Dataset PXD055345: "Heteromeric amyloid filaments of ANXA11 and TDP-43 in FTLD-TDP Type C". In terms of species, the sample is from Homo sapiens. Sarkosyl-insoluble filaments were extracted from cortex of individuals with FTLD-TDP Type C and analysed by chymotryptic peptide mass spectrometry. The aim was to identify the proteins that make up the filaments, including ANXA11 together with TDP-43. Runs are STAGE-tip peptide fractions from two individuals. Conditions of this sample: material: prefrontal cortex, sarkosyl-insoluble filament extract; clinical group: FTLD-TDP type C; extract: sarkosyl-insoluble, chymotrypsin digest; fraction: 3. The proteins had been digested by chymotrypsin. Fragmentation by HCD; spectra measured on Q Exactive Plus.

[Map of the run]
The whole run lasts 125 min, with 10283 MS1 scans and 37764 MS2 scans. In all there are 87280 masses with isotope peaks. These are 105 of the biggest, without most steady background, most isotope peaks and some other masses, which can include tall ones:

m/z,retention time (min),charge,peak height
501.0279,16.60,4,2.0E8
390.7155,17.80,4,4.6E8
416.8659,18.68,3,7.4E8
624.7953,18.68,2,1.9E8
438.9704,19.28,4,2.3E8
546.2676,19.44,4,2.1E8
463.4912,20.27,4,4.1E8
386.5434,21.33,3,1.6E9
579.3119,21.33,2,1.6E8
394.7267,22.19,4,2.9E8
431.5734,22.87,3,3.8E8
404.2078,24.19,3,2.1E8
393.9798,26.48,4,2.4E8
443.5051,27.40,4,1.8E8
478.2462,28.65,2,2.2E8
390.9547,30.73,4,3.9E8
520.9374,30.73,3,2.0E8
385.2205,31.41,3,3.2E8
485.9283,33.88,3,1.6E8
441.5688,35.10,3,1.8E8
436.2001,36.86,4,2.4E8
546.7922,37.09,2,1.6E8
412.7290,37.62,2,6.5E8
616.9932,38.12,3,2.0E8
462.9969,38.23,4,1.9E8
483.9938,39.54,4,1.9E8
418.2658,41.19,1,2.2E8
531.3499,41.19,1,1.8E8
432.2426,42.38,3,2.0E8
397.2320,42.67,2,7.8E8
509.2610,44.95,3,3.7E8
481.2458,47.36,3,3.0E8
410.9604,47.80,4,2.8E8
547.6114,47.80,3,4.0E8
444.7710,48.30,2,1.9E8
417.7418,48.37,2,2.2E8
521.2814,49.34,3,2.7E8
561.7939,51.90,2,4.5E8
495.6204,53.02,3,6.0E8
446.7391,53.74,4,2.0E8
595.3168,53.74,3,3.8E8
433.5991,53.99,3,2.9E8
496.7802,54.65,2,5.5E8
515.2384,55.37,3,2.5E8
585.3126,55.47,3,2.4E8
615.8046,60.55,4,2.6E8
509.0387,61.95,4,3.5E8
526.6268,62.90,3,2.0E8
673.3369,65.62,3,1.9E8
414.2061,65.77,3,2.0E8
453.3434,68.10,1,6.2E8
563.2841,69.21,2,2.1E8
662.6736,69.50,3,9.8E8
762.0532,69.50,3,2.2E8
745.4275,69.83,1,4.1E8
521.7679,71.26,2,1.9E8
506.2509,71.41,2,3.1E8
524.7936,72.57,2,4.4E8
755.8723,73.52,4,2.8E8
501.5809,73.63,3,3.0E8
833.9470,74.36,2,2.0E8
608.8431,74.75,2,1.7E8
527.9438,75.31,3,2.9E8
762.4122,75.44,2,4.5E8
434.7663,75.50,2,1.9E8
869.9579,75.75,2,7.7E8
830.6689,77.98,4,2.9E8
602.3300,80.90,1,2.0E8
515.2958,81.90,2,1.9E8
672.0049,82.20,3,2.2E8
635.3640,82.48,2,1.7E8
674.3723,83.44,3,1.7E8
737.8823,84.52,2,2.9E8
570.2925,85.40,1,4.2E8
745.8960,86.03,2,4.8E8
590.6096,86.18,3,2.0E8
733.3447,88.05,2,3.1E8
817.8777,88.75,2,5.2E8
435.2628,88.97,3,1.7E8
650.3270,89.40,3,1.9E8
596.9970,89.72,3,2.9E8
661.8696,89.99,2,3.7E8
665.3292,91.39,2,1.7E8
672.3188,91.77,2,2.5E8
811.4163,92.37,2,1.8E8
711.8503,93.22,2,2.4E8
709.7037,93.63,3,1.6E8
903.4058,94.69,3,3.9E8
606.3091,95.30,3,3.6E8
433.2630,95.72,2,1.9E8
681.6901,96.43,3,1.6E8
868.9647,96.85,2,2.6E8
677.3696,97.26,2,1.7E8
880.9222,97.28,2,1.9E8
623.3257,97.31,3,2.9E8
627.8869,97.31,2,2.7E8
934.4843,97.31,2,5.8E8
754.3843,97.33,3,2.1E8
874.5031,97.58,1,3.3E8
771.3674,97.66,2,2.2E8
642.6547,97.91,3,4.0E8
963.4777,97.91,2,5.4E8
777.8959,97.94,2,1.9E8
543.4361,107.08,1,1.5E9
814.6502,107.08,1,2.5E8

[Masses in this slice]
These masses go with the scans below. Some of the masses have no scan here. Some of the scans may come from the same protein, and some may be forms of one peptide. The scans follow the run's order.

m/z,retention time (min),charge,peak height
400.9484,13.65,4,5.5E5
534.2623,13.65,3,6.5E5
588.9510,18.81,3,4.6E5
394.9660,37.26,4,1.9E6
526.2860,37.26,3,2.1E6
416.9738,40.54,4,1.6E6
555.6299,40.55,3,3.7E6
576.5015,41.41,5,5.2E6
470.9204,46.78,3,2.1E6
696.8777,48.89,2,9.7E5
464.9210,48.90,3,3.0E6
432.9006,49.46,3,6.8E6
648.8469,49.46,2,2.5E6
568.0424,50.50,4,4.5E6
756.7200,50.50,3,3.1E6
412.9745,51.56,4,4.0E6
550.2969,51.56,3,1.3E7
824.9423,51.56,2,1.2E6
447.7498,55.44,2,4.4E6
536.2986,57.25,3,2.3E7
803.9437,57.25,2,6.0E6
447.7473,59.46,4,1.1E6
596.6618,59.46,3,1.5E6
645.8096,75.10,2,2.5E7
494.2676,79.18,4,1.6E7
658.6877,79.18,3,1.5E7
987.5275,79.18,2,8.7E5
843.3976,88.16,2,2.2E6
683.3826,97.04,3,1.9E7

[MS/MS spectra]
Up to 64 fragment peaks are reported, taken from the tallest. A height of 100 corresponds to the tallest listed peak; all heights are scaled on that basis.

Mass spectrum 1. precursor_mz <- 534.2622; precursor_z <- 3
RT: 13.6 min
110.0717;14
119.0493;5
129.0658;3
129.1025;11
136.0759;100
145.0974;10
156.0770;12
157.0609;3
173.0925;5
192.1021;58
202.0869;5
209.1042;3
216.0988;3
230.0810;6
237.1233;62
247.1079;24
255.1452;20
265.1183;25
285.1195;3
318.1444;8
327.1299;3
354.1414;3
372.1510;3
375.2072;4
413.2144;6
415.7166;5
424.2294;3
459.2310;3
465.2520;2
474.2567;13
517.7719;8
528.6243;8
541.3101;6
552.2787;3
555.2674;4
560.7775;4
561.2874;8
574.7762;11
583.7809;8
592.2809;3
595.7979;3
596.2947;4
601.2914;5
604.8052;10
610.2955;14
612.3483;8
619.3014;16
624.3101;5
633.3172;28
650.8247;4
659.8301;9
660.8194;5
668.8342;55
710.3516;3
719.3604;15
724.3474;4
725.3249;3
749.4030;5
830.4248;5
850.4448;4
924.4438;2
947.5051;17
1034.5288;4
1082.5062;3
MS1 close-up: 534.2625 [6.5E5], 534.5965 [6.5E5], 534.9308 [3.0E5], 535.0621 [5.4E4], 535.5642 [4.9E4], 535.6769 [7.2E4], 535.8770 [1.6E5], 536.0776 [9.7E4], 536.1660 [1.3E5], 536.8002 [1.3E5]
Peak identities: 110.07: immonium H, 129.07: internal AG, 136.08: immonium Y, 145.10: internal TA-CO, 173.09: internal TA, 209.10: internal HA, 216.10: internal AGS, 237.12: a2, 247.11: b2-H2O, 255.15: y2, 265.12: b2, 318.14: b3-H2O, 375.21: y7^2, 413.21: y4, 424.23: internal HAKS, 465.25: y9-H2O^2, 474.26: y9^2, 517.77: y10^2, 541.31: y5, 552.28: y11-H2O^2, 561.29: y11^2, 595.80: y12-H2O^2, 596.29: y12-NH3^2, 604.81: y12^2, 612.35: y6, 624.31: y13-H2O^2, 633.32: y13^2, 659.83: y14-H2O^2, 668.83: y14^2, 710.35: y15-H2O^2, 719.36: y15^2, 749.40: y7, 850.44: y8, 947.51: y9, 1034.53: y10
Best hit: YTAGSSSPTHAKSAHV, confident

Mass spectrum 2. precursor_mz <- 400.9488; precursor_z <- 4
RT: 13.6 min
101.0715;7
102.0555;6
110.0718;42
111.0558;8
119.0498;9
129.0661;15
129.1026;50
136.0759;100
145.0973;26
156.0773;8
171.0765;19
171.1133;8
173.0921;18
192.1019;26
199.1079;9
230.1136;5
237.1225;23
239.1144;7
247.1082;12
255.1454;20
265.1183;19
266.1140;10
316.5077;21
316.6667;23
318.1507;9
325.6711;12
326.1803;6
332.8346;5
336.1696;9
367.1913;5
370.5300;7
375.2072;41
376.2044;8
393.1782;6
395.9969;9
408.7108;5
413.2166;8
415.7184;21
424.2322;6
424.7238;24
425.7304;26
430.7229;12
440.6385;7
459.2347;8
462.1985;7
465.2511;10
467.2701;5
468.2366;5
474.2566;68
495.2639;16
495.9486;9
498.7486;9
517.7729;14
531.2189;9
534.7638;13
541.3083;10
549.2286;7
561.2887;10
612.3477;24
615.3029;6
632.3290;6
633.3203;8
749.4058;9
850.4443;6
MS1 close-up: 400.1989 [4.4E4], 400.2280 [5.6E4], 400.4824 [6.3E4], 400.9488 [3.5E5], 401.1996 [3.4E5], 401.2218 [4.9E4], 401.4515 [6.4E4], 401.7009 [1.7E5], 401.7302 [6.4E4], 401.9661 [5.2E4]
The same neutral mass as scan 1, at another charge and at about the same time. The peaks in common include that scan's y5, y6, y7, y7^2, y9^2, y10^2, y11^2 and y13^2.
Peak identities: 101.07: internal AG-CO, 110.07: immonium H, 129.07: internal AG, 136.08: immonium Y, 145.10: internal TA-CO, 171.11: internal PT-CO, 173.09: internal TA, 199.11: internal PT, 230.11: internal TAG, 237.12: a2, 239.11: internal TH, 247.11: b2-H2O, 255.15: y2, 265.12: b2, 316.51: y9^3, 326.18: y3, 336.17: internal PTH, 375.21: y7^2, 393.18: b4, 413.22: y4, 424.23: internal HAKS, 425.73: y8^2, 462.20: b5-H2O, 465.25: y9-H2O^2, 474.26: y9^2, 517.77: y10^2, 541.31: y5, 549.23: b6-H2O, 561.29: y11^2, 612.35: y6, 633.32: y13^2, 749.41: y7
Best hit: YTAGSSSPTHAKSAHV, confident

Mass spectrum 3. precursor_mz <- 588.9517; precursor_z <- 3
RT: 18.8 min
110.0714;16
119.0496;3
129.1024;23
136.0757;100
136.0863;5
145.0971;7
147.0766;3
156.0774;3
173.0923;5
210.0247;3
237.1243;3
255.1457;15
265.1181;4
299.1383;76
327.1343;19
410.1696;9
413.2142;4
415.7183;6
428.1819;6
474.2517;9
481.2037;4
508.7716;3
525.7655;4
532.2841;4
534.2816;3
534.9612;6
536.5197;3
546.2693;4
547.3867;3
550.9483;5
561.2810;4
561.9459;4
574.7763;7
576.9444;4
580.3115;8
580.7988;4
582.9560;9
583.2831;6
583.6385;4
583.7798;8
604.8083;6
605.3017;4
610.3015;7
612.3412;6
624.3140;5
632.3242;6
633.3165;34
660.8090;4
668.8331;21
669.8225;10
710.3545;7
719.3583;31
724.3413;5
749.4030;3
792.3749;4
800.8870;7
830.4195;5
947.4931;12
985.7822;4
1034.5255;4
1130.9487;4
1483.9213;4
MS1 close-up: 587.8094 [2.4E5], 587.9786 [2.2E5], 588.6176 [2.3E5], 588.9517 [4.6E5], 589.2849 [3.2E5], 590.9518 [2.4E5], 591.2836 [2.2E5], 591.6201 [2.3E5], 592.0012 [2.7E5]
Peak identities: 110.07: immonium H, 136.08: immonium Y, 145.10: internal TA-CO, 173.09: internal TA, 237.12: internal YT-CO, 255.15: y2, 265.12: internal YT, 299.14: a2, 327.13: b2, 410.17: b3-H2O, 413.21: y4, 428.18: b3, 474.25: y9^2, 481.20: b4-H2O, 508.77: y10-H2O^2, 561.28: y11^2, 604.81: y12^2, 612.34: y6, 624.31: y13-H2O^2, 633.32: y13^2, 668.83: y14^2, 710.35: y15-H2O^2, 719.36: y15^2, 749.40: y7, 792.37: y16-NH3^2, 800.89: y16^2, 947.49: y9, 1034.53: y10
Best hit: YYTAGSSSPTHAKSAHV with an M+1 precursor, confident

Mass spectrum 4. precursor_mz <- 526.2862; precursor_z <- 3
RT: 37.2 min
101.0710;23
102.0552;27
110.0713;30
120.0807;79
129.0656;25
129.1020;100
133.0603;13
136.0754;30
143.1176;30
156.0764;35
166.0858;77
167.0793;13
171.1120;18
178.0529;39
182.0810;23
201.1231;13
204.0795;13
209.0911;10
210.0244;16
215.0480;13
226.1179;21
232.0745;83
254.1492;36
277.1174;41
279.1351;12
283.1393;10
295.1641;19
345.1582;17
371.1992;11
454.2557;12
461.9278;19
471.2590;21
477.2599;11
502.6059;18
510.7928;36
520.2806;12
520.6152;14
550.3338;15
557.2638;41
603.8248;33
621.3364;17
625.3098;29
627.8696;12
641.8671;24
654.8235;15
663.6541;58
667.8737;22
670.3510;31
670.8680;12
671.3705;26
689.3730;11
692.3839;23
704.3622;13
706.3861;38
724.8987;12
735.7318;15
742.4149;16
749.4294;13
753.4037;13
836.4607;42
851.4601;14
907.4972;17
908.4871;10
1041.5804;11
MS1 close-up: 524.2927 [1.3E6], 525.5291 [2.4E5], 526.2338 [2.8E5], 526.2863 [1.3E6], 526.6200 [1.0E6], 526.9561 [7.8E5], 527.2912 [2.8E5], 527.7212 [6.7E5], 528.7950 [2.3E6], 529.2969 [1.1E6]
Peak identities: 101.07: a2, 102.06: immonium E, 120.08: immonium F, 129.07: b2, 143.12: internal AV-CO, 166.09: y1, 171.11: internal AV, 277.12: y2-H2O, 279.14: b6^2, 371.20: b4, 454.26: y8^2, 502.61: y14^3, 510.79: y9^2, 520.28: precursor-H2O^3, 520.62: precursor-NH3^3, 557.26: b6, 603.82: y11^2, 621.34: y5, 641.87: b13^2, 667.87: y12^2, 670.35: b7, 706.39: b14^2, 724.90: y13^2, 749.43: y6, 753.40: y14^2, 836.46: y7, 907.50: y8
Best hit: AGNKADLASKRAVEF, confident

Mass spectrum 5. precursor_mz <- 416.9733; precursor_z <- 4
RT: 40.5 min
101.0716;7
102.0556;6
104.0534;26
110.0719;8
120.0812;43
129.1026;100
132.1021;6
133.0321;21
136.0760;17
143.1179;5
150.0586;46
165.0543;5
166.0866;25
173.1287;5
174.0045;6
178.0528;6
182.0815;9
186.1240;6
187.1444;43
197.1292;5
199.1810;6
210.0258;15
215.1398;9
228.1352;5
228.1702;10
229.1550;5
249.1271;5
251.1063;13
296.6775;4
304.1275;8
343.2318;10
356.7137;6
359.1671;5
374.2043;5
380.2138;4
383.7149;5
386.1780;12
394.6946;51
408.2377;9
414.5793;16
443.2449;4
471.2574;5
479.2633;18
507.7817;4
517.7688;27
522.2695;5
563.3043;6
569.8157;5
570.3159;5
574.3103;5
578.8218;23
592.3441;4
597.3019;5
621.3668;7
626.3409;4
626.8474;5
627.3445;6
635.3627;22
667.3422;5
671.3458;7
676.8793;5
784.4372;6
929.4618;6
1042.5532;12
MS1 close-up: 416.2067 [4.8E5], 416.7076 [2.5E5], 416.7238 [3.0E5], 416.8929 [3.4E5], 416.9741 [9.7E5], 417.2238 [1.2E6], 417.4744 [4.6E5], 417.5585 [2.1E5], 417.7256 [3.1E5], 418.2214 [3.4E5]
Peak identities: 104.05: immonium M, 150.06: y1, 228.17: b2, 249.13: y2, 471.26: b5, 569.82: b12-H2O^2, 570.32: b12-H2O^2 13C, 578.82: b12^2, 626.85: b13-NH3^2, 627.34: b13-NH3^2 13C, 635.36: b13^2
Best hit: VKAGDKVKAGDSLM(+15.99)VM, fairly confident

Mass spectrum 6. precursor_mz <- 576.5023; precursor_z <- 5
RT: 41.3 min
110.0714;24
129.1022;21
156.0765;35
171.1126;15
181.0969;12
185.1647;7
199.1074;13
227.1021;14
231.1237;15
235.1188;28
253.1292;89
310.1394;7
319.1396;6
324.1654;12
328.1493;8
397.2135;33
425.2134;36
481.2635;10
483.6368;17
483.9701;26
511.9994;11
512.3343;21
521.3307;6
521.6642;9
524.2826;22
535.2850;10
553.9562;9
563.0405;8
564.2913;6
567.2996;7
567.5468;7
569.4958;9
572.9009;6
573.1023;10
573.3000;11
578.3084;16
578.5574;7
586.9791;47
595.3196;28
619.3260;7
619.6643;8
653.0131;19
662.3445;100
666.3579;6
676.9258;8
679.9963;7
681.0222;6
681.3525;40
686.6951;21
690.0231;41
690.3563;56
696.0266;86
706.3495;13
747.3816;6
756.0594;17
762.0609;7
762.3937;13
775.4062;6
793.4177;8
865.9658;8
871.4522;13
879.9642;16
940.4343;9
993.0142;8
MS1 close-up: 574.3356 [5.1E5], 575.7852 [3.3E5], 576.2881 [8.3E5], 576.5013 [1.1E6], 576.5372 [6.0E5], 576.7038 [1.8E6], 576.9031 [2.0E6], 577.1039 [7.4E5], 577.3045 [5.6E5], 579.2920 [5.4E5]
Peak identities: no ion series assigned
Best hit: none found

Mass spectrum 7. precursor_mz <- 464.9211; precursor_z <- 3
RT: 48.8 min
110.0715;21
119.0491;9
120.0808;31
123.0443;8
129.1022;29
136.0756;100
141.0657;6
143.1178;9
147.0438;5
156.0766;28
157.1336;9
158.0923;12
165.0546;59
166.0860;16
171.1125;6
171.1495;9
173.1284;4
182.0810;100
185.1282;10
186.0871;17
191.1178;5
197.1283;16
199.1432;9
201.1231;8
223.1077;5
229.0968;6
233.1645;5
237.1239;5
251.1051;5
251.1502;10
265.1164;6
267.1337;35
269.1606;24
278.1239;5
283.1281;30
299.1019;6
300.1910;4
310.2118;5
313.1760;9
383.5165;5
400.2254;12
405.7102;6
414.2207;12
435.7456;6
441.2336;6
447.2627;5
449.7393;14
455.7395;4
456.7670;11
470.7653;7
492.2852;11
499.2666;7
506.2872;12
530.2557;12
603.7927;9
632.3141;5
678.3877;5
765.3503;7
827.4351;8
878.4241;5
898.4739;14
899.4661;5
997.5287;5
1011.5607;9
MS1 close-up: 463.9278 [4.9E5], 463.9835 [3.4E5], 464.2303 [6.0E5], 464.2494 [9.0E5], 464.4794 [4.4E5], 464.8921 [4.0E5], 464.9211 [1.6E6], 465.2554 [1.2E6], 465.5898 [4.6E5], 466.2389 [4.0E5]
Peak identities: 136.08: immonium Y, 182.08: y1, 265.12: y2-H2O, 283.13: y2, 405.71: b8-NH3^2, 414.22: b8^2, 470.77: b9^2, 506.29: b10^2, 827.44: b8, 1011.56: b10
Best hit: KDGKNNVAIAVTY, fairly confident

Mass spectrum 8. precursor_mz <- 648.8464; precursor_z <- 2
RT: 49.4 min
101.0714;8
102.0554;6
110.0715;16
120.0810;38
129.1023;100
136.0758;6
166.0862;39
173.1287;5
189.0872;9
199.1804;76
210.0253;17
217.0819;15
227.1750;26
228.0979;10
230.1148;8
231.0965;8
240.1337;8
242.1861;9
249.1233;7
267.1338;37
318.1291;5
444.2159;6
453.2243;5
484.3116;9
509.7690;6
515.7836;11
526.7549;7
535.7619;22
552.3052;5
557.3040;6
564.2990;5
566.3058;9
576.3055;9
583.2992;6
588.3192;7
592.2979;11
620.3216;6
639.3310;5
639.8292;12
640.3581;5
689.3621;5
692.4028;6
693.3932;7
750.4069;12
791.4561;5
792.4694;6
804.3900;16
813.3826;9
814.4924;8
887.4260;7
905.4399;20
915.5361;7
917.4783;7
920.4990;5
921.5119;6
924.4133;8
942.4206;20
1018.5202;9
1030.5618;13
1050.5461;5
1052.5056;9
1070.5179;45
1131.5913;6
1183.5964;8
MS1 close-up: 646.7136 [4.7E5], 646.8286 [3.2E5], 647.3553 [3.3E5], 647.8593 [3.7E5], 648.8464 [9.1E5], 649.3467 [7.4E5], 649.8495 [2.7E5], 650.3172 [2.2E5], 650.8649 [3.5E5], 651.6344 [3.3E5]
Peak identities: 102.06: immonium E, 120.08: immonium F, 166.09: y1, 189.09: internal TD-CO, 199.18: a2, 217.08: internal TD, 227.18: b2, 242.19: internal LK, 249.12: y2-H2O, 267.13: y2, 318.13: internal TDT, 484.31: b4, 515.78: b9^2, 526.75: y9-H2O^2, 535.76: y9^2, 557.30: b10-H2O^2, 566.31: b10^2, 583.30: y10-H2O^2, 592.30: y10^2, 813.38: y7, 814.49: b7, 915.54: b8, 924.41: y8-H2O, 942.42: y8, 1030.56: b9, 1052.51: y9-H2O, 1070.52: y9, 1183.60: y10
Best hit: ILKEKAMTDTF, confident

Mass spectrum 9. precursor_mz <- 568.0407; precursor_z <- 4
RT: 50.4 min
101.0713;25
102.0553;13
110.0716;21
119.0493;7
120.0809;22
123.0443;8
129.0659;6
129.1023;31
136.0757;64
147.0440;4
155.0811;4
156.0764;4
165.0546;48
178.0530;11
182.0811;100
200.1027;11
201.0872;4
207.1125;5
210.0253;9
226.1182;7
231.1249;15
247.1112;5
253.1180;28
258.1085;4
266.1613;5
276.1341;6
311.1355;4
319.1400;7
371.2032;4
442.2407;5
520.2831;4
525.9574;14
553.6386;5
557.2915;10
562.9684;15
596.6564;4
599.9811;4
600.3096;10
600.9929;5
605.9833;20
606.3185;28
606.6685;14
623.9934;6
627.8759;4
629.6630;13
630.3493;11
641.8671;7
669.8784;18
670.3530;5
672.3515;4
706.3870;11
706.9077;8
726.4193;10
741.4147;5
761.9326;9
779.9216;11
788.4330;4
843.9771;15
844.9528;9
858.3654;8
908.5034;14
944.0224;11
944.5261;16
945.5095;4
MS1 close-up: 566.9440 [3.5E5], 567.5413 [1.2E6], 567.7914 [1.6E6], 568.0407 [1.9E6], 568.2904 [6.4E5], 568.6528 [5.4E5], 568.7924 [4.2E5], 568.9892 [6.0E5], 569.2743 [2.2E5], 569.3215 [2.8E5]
Peak identities: 101.07: a2, 102.06: immonium E, 120.08: immonium F, 129.07: b2, 136.08: immonium Y, 182.08: y1, 200.10: internal AQ, 201.09: internal EA, 253.12: y2, 258.11: internal QE, 276.13: internal FQ, 371.20: b4, 442.24: b5, 520.28: b15^3, 562.97: b16^3, 605.98: b17^3, 606.32: b17^3 13C, 629.66: b18^3, 641.87: b13^2, 670.35: b7, 672.35: b19^3, 706.39: b14^2, 779.92: b15^2
Best hit: AGNKADLASKRAVEFQEAQAY with an M+2 precursor, fairly confident

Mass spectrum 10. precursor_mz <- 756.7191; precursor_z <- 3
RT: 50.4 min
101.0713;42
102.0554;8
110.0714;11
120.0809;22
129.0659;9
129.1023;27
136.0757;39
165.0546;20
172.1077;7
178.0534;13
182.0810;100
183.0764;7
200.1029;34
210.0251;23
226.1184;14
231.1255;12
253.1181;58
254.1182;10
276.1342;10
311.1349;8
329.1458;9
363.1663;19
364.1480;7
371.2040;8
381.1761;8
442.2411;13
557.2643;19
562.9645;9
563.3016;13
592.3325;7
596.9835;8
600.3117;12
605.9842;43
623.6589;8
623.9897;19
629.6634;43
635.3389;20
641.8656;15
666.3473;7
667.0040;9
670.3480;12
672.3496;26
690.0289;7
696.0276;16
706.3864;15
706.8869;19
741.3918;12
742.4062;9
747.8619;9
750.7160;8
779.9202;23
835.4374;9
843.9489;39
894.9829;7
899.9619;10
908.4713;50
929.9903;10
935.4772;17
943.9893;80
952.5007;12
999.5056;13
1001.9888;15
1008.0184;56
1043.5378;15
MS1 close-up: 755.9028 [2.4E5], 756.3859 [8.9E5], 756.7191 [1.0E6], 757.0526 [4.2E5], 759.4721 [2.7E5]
Peak identities: 101.07: a2, 102.06: immonium E, 120.08: immonium F, 129.07: b2, 136.08: immonium Y, 172.11: internal AQ-CO, 182.08: y1, 200.10: internal AQ, 253.12: y2, 276.13: internal FQ, 311.13: internal QEA-H2O, 329.15: internal QEA, 363.17: y3-H2O, 364.15: y3-NH3, 371.20: b4, 381.18: y3, 442.24: b5, 557.26: b6, 592.33: b12^2, 641.87: b13^2, 670.35: b7, 706.39: b14^2, 706.89: b14^2 13C, 741.39: b8, 750.72: precursor-NH3^3, 779.92: b15^2, 835.44: b16-NH3^2, 843.95: b16^2, 899.96: b17-NH3^2, 908.47: b17^2, 935.48: b18-NH3^2, 943.99: b18^2, 999.51: b19-NH3^2, 1008.02: b19^2, 1043.54: b20^2
Best hit: AGNKADLASKRAVEFQEAQAY with an M+1 precursor, confident

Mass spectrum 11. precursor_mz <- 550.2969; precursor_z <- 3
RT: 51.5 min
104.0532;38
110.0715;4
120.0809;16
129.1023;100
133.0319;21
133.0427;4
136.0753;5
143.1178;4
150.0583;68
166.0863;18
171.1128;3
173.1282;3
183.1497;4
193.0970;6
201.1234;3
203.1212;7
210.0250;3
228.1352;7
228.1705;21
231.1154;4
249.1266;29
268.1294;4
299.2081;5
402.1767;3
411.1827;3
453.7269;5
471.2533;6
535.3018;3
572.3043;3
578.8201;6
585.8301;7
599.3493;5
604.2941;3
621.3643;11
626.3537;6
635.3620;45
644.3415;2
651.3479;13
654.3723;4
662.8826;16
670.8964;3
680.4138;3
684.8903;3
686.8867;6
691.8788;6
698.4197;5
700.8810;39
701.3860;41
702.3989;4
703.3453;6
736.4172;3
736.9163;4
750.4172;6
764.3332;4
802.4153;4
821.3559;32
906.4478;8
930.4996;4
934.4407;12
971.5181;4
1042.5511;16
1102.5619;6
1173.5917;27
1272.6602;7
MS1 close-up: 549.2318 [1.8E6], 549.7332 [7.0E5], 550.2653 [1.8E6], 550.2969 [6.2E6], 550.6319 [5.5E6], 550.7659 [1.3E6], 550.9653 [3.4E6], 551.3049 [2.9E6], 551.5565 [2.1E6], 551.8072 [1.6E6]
Relative to scan 5, this peptide measures about 16.00 Da lighter. Shared peaks include that scan's b2, b5, b12^2, b13^2, y1 and y2.
Peak identities: 104.05: immonium M, 150.06: y1, 228.17: b2, 231.12: y2-H2O, 249.13: y2, 299.21: b3, 471.25: b5, 535.30: b11^2, 578.82: b12^2, 599.35: b6, 626.35: b13-H2O^2, 635.36: b13^2, 680.41: b7-H2O, 691.88: b14-H2O^2, 698.42: b7, 700.88: b14^2, 701.39: b14^2 13C, 750.42: b15^2, 934.44: y9-NH3
Best hit: VKAGDKVKAGDSLMVM, confident

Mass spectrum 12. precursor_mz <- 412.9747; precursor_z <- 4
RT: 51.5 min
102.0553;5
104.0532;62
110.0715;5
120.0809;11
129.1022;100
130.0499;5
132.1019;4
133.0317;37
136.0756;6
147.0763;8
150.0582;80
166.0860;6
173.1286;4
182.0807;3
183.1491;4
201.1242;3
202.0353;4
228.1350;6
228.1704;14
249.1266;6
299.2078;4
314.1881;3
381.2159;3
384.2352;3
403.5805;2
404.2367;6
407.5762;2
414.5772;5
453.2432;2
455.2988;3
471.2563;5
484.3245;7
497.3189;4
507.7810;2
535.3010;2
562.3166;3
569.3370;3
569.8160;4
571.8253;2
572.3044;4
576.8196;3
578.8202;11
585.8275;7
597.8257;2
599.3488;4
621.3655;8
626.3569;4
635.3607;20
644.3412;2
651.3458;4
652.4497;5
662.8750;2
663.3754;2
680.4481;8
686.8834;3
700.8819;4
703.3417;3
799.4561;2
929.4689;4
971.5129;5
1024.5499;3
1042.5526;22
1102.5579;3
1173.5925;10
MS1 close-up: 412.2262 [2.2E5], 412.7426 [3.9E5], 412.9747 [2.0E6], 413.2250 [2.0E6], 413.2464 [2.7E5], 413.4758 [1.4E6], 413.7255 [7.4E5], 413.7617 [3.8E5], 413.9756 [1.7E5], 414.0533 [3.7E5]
The same neutral mass as scan 11, at another charge and at about the same time. The peaks in common include scan 11's b5, b6, b11^2, b12^2, b13^2, b14^2, y1 and y2.
Peak identities: 104.05: immonium M, 150.06: y1, 228.17: b2, 249.13: y2, 299.21: b3, 453.24: b5-H2O, 471.26: b5, 535.30: b11^2, 569.82: b12-H2O^2, 578.82: b12^2, 599.35: b6, 626.36: b13-H2O^2, 635.36: b13^2, 700.88: b14^2
Best hit: VKAGDKVKAGDSLMVM, confident

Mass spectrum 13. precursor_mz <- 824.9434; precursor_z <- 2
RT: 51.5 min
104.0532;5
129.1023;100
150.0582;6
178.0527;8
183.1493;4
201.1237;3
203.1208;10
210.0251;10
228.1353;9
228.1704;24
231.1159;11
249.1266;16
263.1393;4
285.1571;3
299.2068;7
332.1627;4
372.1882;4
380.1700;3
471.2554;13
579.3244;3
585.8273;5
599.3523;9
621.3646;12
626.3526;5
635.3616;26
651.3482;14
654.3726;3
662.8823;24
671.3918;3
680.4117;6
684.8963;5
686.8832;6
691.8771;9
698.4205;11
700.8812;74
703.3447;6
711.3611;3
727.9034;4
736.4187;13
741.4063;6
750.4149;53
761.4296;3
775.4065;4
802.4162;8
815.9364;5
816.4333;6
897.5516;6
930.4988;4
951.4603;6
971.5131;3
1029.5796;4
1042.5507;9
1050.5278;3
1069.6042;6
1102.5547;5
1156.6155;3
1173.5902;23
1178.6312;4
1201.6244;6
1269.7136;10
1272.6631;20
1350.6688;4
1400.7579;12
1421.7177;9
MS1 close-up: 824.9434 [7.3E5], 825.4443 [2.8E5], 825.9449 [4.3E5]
The same neutral mass as scan 12, in a different charge state and at about the same time. The peaks in common include scan 12's b2, b3, b5, b6, b13^2, b14^2, y1 and y2.
Peak identities: 104.05: immonium M, 150.06: y1, 201.12: internal SL, 228.17: b2, 231.12: y2-H2O, 249.13: y2, 299.21: b3, 332.16: internal SLM, 372.19: internal KAGD, 380.17: y3, 471.26: b5, 599.35: b6, 626.35: b13-H2O^2, 635.36: b13^2, 680.41: b7-H2O, 691.88: b14-H2O^2, 698.42: b7, 700.88: b14^2, 711.36: y14^2, 741.41: b15-H2O^2, 750.41: b15^2, 775.41: y15^2, 815.94: precursor-H2O^2, 816.43: precursor-NH3^2, 897.55: b9, 951.46: y9, 1050.53: y10, 1069.60: b11, 1156.62: b12, 1178.63: y11, 1269.71: b13, 1350.67: y13, 1400.76: b14, 1421.72: y14
Best hit: VKAGDKVKAGDSLMVM, confident

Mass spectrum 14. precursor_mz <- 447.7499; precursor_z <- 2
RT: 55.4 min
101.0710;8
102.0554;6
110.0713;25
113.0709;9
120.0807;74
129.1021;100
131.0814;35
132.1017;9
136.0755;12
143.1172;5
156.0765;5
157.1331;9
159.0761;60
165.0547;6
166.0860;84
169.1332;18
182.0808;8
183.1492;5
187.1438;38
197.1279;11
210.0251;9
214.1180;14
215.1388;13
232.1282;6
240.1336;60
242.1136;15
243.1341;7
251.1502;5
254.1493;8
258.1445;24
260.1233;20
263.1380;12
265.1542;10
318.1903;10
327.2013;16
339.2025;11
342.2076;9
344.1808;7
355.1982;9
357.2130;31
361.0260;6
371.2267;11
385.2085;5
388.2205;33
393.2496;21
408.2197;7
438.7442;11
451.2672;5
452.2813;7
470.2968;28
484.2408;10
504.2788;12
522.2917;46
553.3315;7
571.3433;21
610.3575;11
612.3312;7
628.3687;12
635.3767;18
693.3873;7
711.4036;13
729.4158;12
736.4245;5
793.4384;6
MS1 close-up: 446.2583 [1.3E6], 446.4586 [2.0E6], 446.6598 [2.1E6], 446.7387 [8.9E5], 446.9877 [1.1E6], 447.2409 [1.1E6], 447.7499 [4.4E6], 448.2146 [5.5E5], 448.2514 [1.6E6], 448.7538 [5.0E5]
Peak identities: 102.06: immonium E, 120.08: immonium F, 131.08: a2, 159.08: b2, 166.09: y1, 187.14: internal TI-CO, 197.13: internal TI-H2O, 215.14: internal TI, 232.13: a3, 240.13: internal EK-H2O, 242.11: b3-H2O, 243.13: internal IE, 258.14: internal EK, 260.12: b3, 265.15: y2, 318.19: y5^2, 339.20: internal EKV-H2O, 344.18: internal TIE, 355.20: b4-H2O, 357.21: internal EKV, 371.23: internal IEK, 388.22: y7-H2O^2, 393.25: y3, 438.74: precursor-H2O^2, 470.30: internal IEKV, 484.24: b5-H2O, 504.28: y4-H2O, 522.29: y4, 612.33: b6-H2O, 635.38: y5, 711.40: b7-H2O, 729.42: b7, 736.42: y6, 793.44: y7
Best hit: TGTIEKVF, confident

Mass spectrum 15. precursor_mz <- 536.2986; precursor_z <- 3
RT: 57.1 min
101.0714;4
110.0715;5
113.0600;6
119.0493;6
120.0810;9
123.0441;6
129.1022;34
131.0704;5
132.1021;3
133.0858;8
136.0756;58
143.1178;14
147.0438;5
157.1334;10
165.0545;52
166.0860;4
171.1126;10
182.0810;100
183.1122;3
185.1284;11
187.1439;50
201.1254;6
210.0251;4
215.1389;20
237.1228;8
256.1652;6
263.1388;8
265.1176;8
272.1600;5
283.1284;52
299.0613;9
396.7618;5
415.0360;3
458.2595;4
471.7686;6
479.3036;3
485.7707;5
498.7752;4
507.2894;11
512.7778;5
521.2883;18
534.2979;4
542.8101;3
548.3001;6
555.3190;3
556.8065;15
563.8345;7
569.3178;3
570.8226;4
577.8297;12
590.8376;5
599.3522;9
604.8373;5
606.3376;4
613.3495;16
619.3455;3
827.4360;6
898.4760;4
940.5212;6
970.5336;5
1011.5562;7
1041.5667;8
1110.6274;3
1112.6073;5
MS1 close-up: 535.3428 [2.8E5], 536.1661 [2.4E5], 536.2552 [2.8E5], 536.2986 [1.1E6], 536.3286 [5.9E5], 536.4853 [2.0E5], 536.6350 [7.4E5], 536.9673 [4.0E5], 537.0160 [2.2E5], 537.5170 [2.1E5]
Against scan 7, the neutral mass is about 214.13 Da heavier. The peaks in common include that scan's y1 and y2. Moved by the same mass, divided by the ion's charge: scan 7's b8 to 1041.57 (b10 here), b8^2 to 521.29 (b10^2 here), b9^2 to 577.83 (b11^2 here), b10^2 to 613.35 (b12^2 here).
Peak identities: 136.08: immonium Y, 143.12: internal VA-CO, 157.13: internal AI-CO, 171.11: internal VA, 182.08: y1, 183.11: internal VT-H2O, 185.13: internal AI, 187.14: a2, 201.13: internal VT, 215.14: b2, 256.17: internal AIA, 265.12: y2-H2O, 272.16: internal AVT, 283.13: y2, 458.26: b4, 485.77: b9^2, 512.78: b10-NH3^2, 521.29: b10^2, 569.32: b11-NH3^2, 577.83: b11^2, 604.84: b12-NH3^2, 613.35: b12^2, 619.35: y6-H2O, 970.53: b9, 1041.57: b10
Best hit: TLKDGKNNVAIAVTY, confident

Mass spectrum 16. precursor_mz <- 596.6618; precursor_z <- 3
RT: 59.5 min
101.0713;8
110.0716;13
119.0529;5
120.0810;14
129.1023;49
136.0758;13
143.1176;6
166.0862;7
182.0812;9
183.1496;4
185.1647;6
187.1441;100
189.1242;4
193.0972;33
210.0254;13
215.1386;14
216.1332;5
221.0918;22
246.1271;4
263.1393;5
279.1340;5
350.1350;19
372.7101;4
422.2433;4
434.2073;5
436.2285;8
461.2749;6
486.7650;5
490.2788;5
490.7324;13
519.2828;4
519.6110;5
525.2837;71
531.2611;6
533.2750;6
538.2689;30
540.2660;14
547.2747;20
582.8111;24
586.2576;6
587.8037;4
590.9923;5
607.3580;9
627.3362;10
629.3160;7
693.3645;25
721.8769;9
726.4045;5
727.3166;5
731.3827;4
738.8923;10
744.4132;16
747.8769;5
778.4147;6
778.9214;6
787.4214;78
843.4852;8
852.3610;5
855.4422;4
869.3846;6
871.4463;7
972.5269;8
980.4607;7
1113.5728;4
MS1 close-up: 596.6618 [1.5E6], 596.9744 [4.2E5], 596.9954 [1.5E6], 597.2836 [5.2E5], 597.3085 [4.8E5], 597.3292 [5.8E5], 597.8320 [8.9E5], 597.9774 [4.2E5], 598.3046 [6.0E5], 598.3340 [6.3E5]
Peak identities: 187.14: a2, 189.12: y2, 215.14: b2, 461.27: y5, 525.28: y14^3, 590.99: precursor-NH3^3, 738.89: y13^2, 778.41: y14-H2O^2, 778.92: y14-NH3^2, 787.42: y14^2
Best hit: TIPTC(+57.02)RKLDELGSKGL, fairly confident

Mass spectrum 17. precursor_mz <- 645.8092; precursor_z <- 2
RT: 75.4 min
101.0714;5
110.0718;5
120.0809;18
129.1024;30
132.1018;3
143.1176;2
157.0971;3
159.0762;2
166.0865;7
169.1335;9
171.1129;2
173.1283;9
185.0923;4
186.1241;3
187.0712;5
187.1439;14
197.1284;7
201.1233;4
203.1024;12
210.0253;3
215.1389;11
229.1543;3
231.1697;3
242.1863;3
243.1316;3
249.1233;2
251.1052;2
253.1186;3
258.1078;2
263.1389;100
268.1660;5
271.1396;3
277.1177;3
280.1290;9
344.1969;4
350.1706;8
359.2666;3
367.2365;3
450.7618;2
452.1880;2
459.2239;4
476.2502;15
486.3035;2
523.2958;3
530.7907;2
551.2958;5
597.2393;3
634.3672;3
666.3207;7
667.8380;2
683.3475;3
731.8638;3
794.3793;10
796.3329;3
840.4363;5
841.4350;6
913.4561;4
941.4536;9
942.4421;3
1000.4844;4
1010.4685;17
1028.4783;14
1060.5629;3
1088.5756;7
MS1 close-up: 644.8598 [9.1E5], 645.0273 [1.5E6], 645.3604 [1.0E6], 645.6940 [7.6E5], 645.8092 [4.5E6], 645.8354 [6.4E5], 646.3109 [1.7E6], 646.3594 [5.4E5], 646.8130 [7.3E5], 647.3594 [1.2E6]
Peak identities: 101.07: immonium Q, 110.07: immonium H, 120.08: immonium F, 157.10: internal SP-CO, 166.09: y1, 185.09: internal SP, 187.14: a2, 197.13: b2-H2O, 215.14: b2, 263.14: y2, 350.17: y3, 452.19: internal QAHD, 523.30: a5, 551.30: b5, 666.32: b6, 794.38: b7, 913.46: a8, 941.45: b8, 1000.48: a9, 1010.47: b9-H2O, 1028.48: b9
Best hit: TLQAHDQFSPF, confident

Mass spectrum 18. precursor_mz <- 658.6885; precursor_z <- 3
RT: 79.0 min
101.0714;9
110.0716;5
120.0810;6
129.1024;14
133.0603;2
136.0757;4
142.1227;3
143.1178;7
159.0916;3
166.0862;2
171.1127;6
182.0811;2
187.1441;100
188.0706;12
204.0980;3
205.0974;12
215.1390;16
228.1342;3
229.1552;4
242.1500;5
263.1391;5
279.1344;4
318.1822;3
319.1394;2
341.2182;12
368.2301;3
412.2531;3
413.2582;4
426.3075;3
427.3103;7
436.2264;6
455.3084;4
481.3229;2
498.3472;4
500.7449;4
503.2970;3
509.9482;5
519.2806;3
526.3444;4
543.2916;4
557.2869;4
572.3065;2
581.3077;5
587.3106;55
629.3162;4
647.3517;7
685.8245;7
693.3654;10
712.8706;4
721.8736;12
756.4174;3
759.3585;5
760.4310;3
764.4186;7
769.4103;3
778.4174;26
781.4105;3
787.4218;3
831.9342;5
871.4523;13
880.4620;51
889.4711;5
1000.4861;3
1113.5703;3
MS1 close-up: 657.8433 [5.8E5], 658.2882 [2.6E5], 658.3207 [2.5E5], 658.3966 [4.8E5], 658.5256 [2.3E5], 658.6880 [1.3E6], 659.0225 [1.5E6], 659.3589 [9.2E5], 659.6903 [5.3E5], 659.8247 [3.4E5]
Relative to scan 16, the neutral mass is about 186.08 Da heavier. Shared peaks include scan 16's b2. Shifted by that mass, divided by the ion's charge: that scan's y5 to 647.35 (y6 here), y13^2 to 831.93 (y14^2 here), y14^2 to 880.46 (y15^2 here), y14^3 to 587.31 (y15^3 here).
Peak identities: 143.12: internal LG-CO, 159.09: immonium W, 171.11: internal LG, 187.14: a2, 205.10: y1, 215.14: b2, 318.18: y2, 503.30: y4, 543.29: b9^2, 587.31: y15^3, 647.35: y6, 756.42: internal PTC(+57.02)RKL, 760.43: y7, 781.41: y13^2, 831.93: y14^2, 880.46: y15^2, 889.47: y8
Best hit: TIPTC(+57.02)RKLDELGSKGLW, confident

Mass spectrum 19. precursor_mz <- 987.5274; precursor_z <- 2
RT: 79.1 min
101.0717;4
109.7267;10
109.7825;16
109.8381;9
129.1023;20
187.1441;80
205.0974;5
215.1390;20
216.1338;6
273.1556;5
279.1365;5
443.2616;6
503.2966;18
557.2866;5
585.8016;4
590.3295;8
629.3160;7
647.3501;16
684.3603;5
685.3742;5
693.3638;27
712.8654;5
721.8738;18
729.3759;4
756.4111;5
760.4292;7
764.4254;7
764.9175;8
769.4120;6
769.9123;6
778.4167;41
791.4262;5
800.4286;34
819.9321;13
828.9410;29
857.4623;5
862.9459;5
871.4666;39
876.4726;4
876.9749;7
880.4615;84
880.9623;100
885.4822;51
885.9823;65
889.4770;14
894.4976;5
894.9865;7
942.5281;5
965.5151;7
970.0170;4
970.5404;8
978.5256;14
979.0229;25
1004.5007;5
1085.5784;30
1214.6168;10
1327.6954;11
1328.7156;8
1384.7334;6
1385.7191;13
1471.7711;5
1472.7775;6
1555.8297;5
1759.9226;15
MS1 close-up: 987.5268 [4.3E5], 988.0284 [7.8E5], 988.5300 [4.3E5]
The same neutral mass as scan 18, in a different charge state and at about the same time. The peaks in common include scan 18's b2, y1, y4, y6, y7, y8 and y15^2.
Peak identities: 187.14: a2, 205.10: y1, 215.14: b2, 216.13: internal SK, 273.16: internal GSK, 503.30: y4, 590.33: y5, 647.35: y6, 684.36: b12-NH3^2, 729.38: b6, 760.43: y7, 791.43: b14-H2O^2, 800.43: b14^2, 819.93: b15-H2O^2, 828.94: b15^2, 857.46: b7, 871.47: y8-H2O, 876.47: b16-H2O^2, 876.97: b16-NH3^2, 880.46: y15^2, 880.96: y15^2 13C, 885.48: b16^2, 885.98: b16^2 13C, 889.48: y8, 970.54: b8, 978.53: precursor-H2O^2, 979.02: precursor-NH3^2, 1004.50: y9, 1085.58: b9, 1214.62: b10, 1327.70: b11, 1384.73: b12, 1471.77: b13, 1472.78: b13 13C, 1759.92: y15
Best hit: TIPTC(+57.02)RKLDELGSKGLW, confident

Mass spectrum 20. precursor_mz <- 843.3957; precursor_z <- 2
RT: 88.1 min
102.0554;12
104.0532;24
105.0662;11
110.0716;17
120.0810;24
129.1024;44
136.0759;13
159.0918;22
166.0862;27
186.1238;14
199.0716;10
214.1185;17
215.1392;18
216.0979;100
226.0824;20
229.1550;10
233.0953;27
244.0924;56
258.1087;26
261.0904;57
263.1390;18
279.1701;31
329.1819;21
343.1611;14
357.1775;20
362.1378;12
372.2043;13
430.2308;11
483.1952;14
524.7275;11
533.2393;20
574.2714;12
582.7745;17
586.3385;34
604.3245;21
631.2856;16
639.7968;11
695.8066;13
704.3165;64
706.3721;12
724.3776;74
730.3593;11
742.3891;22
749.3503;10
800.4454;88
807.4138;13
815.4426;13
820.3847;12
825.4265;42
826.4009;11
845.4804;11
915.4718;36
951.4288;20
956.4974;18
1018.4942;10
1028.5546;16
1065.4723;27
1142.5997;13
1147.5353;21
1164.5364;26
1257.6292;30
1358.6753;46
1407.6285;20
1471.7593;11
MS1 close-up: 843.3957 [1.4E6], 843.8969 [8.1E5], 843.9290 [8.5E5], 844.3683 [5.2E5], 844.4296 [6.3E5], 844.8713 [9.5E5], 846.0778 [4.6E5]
Peak identities: 102.06: immonium E, 104.05: immonium M, 120.08: immonium F, 166.09: y1, 233.10: a2, 261.09: b2, 279.17: y2, 343.16: internal VNE, 357.18: internal NEI, 362.14: b3, 524.73: b10-NH3^2, 533.24: b10^2, 582.77: b11^2, 639.80: b12^2, 695.81: b13-NH3^2, 704.32: b13^2, 749.35: b7, 820.38: b8, 951.43: b9, 1065.47: b10, 1164.54: b11, 1407.63: b13
Best hit: METSAKTAMNVNEIF, confident

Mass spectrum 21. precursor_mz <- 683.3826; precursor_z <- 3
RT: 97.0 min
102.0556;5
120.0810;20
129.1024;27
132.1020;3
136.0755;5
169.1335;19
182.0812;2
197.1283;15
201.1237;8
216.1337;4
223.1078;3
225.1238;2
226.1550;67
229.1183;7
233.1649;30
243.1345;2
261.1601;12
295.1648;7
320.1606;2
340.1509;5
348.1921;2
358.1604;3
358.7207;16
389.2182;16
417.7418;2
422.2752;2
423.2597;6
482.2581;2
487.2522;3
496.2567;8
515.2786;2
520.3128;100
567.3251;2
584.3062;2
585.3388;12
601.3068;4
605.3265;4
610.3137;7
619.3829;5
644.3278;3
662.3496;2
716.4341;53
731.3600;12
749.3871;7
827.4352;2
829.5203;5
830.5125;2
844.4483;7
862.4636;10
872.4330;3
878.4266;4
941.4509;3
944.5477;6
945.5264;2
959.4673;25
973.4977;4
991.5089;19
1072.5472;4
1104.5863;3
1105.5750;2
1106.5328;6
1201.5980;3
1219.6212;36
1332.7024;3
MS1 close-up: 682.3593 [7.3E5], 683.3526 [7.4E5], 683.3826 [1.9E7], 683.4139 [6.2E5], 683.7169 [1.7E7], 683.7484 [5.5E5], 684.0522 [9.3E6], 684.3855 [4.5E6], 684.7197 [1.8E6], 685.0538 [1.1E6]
Peak identities: 102.06: immonium E, 120.08: immonium F, 132.10: y1, 136.08: immonium Y, 169.13: internal PV-CO, 197.13: internal PV, 201.12: internal SI, 216.13: internal SK, 225.12: internal IE-H2O, 226.16: internal PK, 229.12: internal ID, 233.16: a2, 243.13: internal IE, 261.16: b2, 295.16: y2, 340.15: internal EID-H2O, 348.19: b3, 358.16: internal EID, 358.72: y6^2, 389.22: internal PKY, 422.28: internal PVPK, 423.26: y3, 487.25: b9-H2O^2, 496.26: b9^2, 520.31: y4, 585.34: internal PVPKY, 601.31: b11-H2O^2, 605.33: b5, 610.31: b11^2, 619.38: y5, 662.35: b6, 716.43: y6, 749.39: b7, 829.52: y7, 844.45: b8-H2O, 862.46: b8, 944.55: y8, 973.50: b9-H2O, 991.51: b9, 1104.59: b10, 1219.62: b11, 1332.70: b12
Best hit: LFSKEGSIEIDIPVPKYL, confident

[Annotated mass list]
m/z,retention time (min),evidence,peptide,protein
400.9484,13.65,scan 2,YTAGSSSPTHAKSAHV,CLDN11
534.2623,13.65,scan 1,YTAGSSSPTHAKSAHV,CLDN11
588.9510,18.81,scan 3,YYTAGSSSPTHAKSAHV with an M+1 precursor,CLDN11
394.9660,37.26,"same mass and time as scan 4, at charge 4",AGNKADLASKRAVEF,RAB5C
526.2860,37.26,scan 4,AGNKADLASKRAVEF,RAB5C
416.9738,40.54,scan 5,VKAGDKVKAGDSLM(+15.99)VM,MCCC1
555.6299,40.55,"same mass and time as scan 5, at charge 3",VKAGDKVKAGDSLM(+15.99)VM,MCCC1
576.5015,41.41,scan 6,no label,-
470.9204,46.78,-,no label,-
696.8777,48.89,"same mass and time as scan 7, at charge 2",KDGKNNVAIAVTY,MCCC1
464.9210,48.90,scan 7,KDGKNNVAIAVTY,MCCC1
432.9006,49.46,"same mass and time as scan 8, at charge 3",ILKEKAMTDTF,MCCC1
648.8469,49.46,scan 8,ILKEKAMTDTF,MCCC1
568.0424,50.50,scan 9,AGNKADLASKRAVEFQEAQAY with an M+2 precursor,RAB5C
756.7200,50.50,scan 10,AGNKADLASKRAVEFQEAQAY with an M+1 precursor,RAB5C
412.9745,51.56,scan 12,VKAGDKVKAGDSLMVM,MCCC1
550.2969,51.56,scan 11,VKAGDKVKAGDSLMVM,MCCC1
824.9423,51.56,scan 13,VKAGDKVKAGDSLMVM,MCCC1
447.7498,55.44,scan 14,TGTIEKVF,MCCC1
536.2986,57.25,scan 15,TLKDGKNNVAIAVTY,MCCC1
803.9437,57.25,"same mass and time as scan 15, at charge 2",TLKDGKNNVAIAVTY,MCCC1
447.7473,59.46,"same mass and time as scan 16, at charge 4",TIPTC(+57.02)RKLDELGSKGL,CLDN11
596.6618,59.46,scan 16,TIPTC(+57.02)RKLDELGSKGL,CLDN11
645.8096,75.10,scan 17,TLQAHDQFSPF,MCCC1
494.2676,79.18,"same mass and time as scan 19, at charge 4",TIPTC(+57.02)RKLDELGSKGLW,CLDN11
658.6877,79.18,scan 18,TIPTC(+57.02)RKLDELGSKGLW,CLDN11
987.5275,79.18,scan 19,TIPTC(+57.02)RKLDELGSKGLW,CLDN11
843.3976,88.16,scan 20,METSAKTAMNVNEIF,RAB5C
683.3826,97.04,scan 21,LFSKEGSIEIDIPVPKYL,MCCC1

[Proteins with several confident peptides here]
- Scans 1, 2, 3, 16, 18 and 19: 4 peptides of Claudin-11 (CLDN11, O75508). These scans cover residues 37-53 and 191-207 of its 207 residues.
- Scans 4, 9, 10 and 20: 3 peptides of Ras-related protein Rab-5C (RAB5C, P51148). These scans cover residues 132-152 and 161-175 of its 216 residues.
- Scans 5, 7, 8, 11, 12, 13, 14, 15, 17 and 21: 7 peptides of Methylcrotonoyl-CoA carboxylase subunit alpha, mitochondrial (MCCC1, Q96RQ3). These scans cover residues 516-537, 554-568, 620-637 and 654-677 of its 725 residues.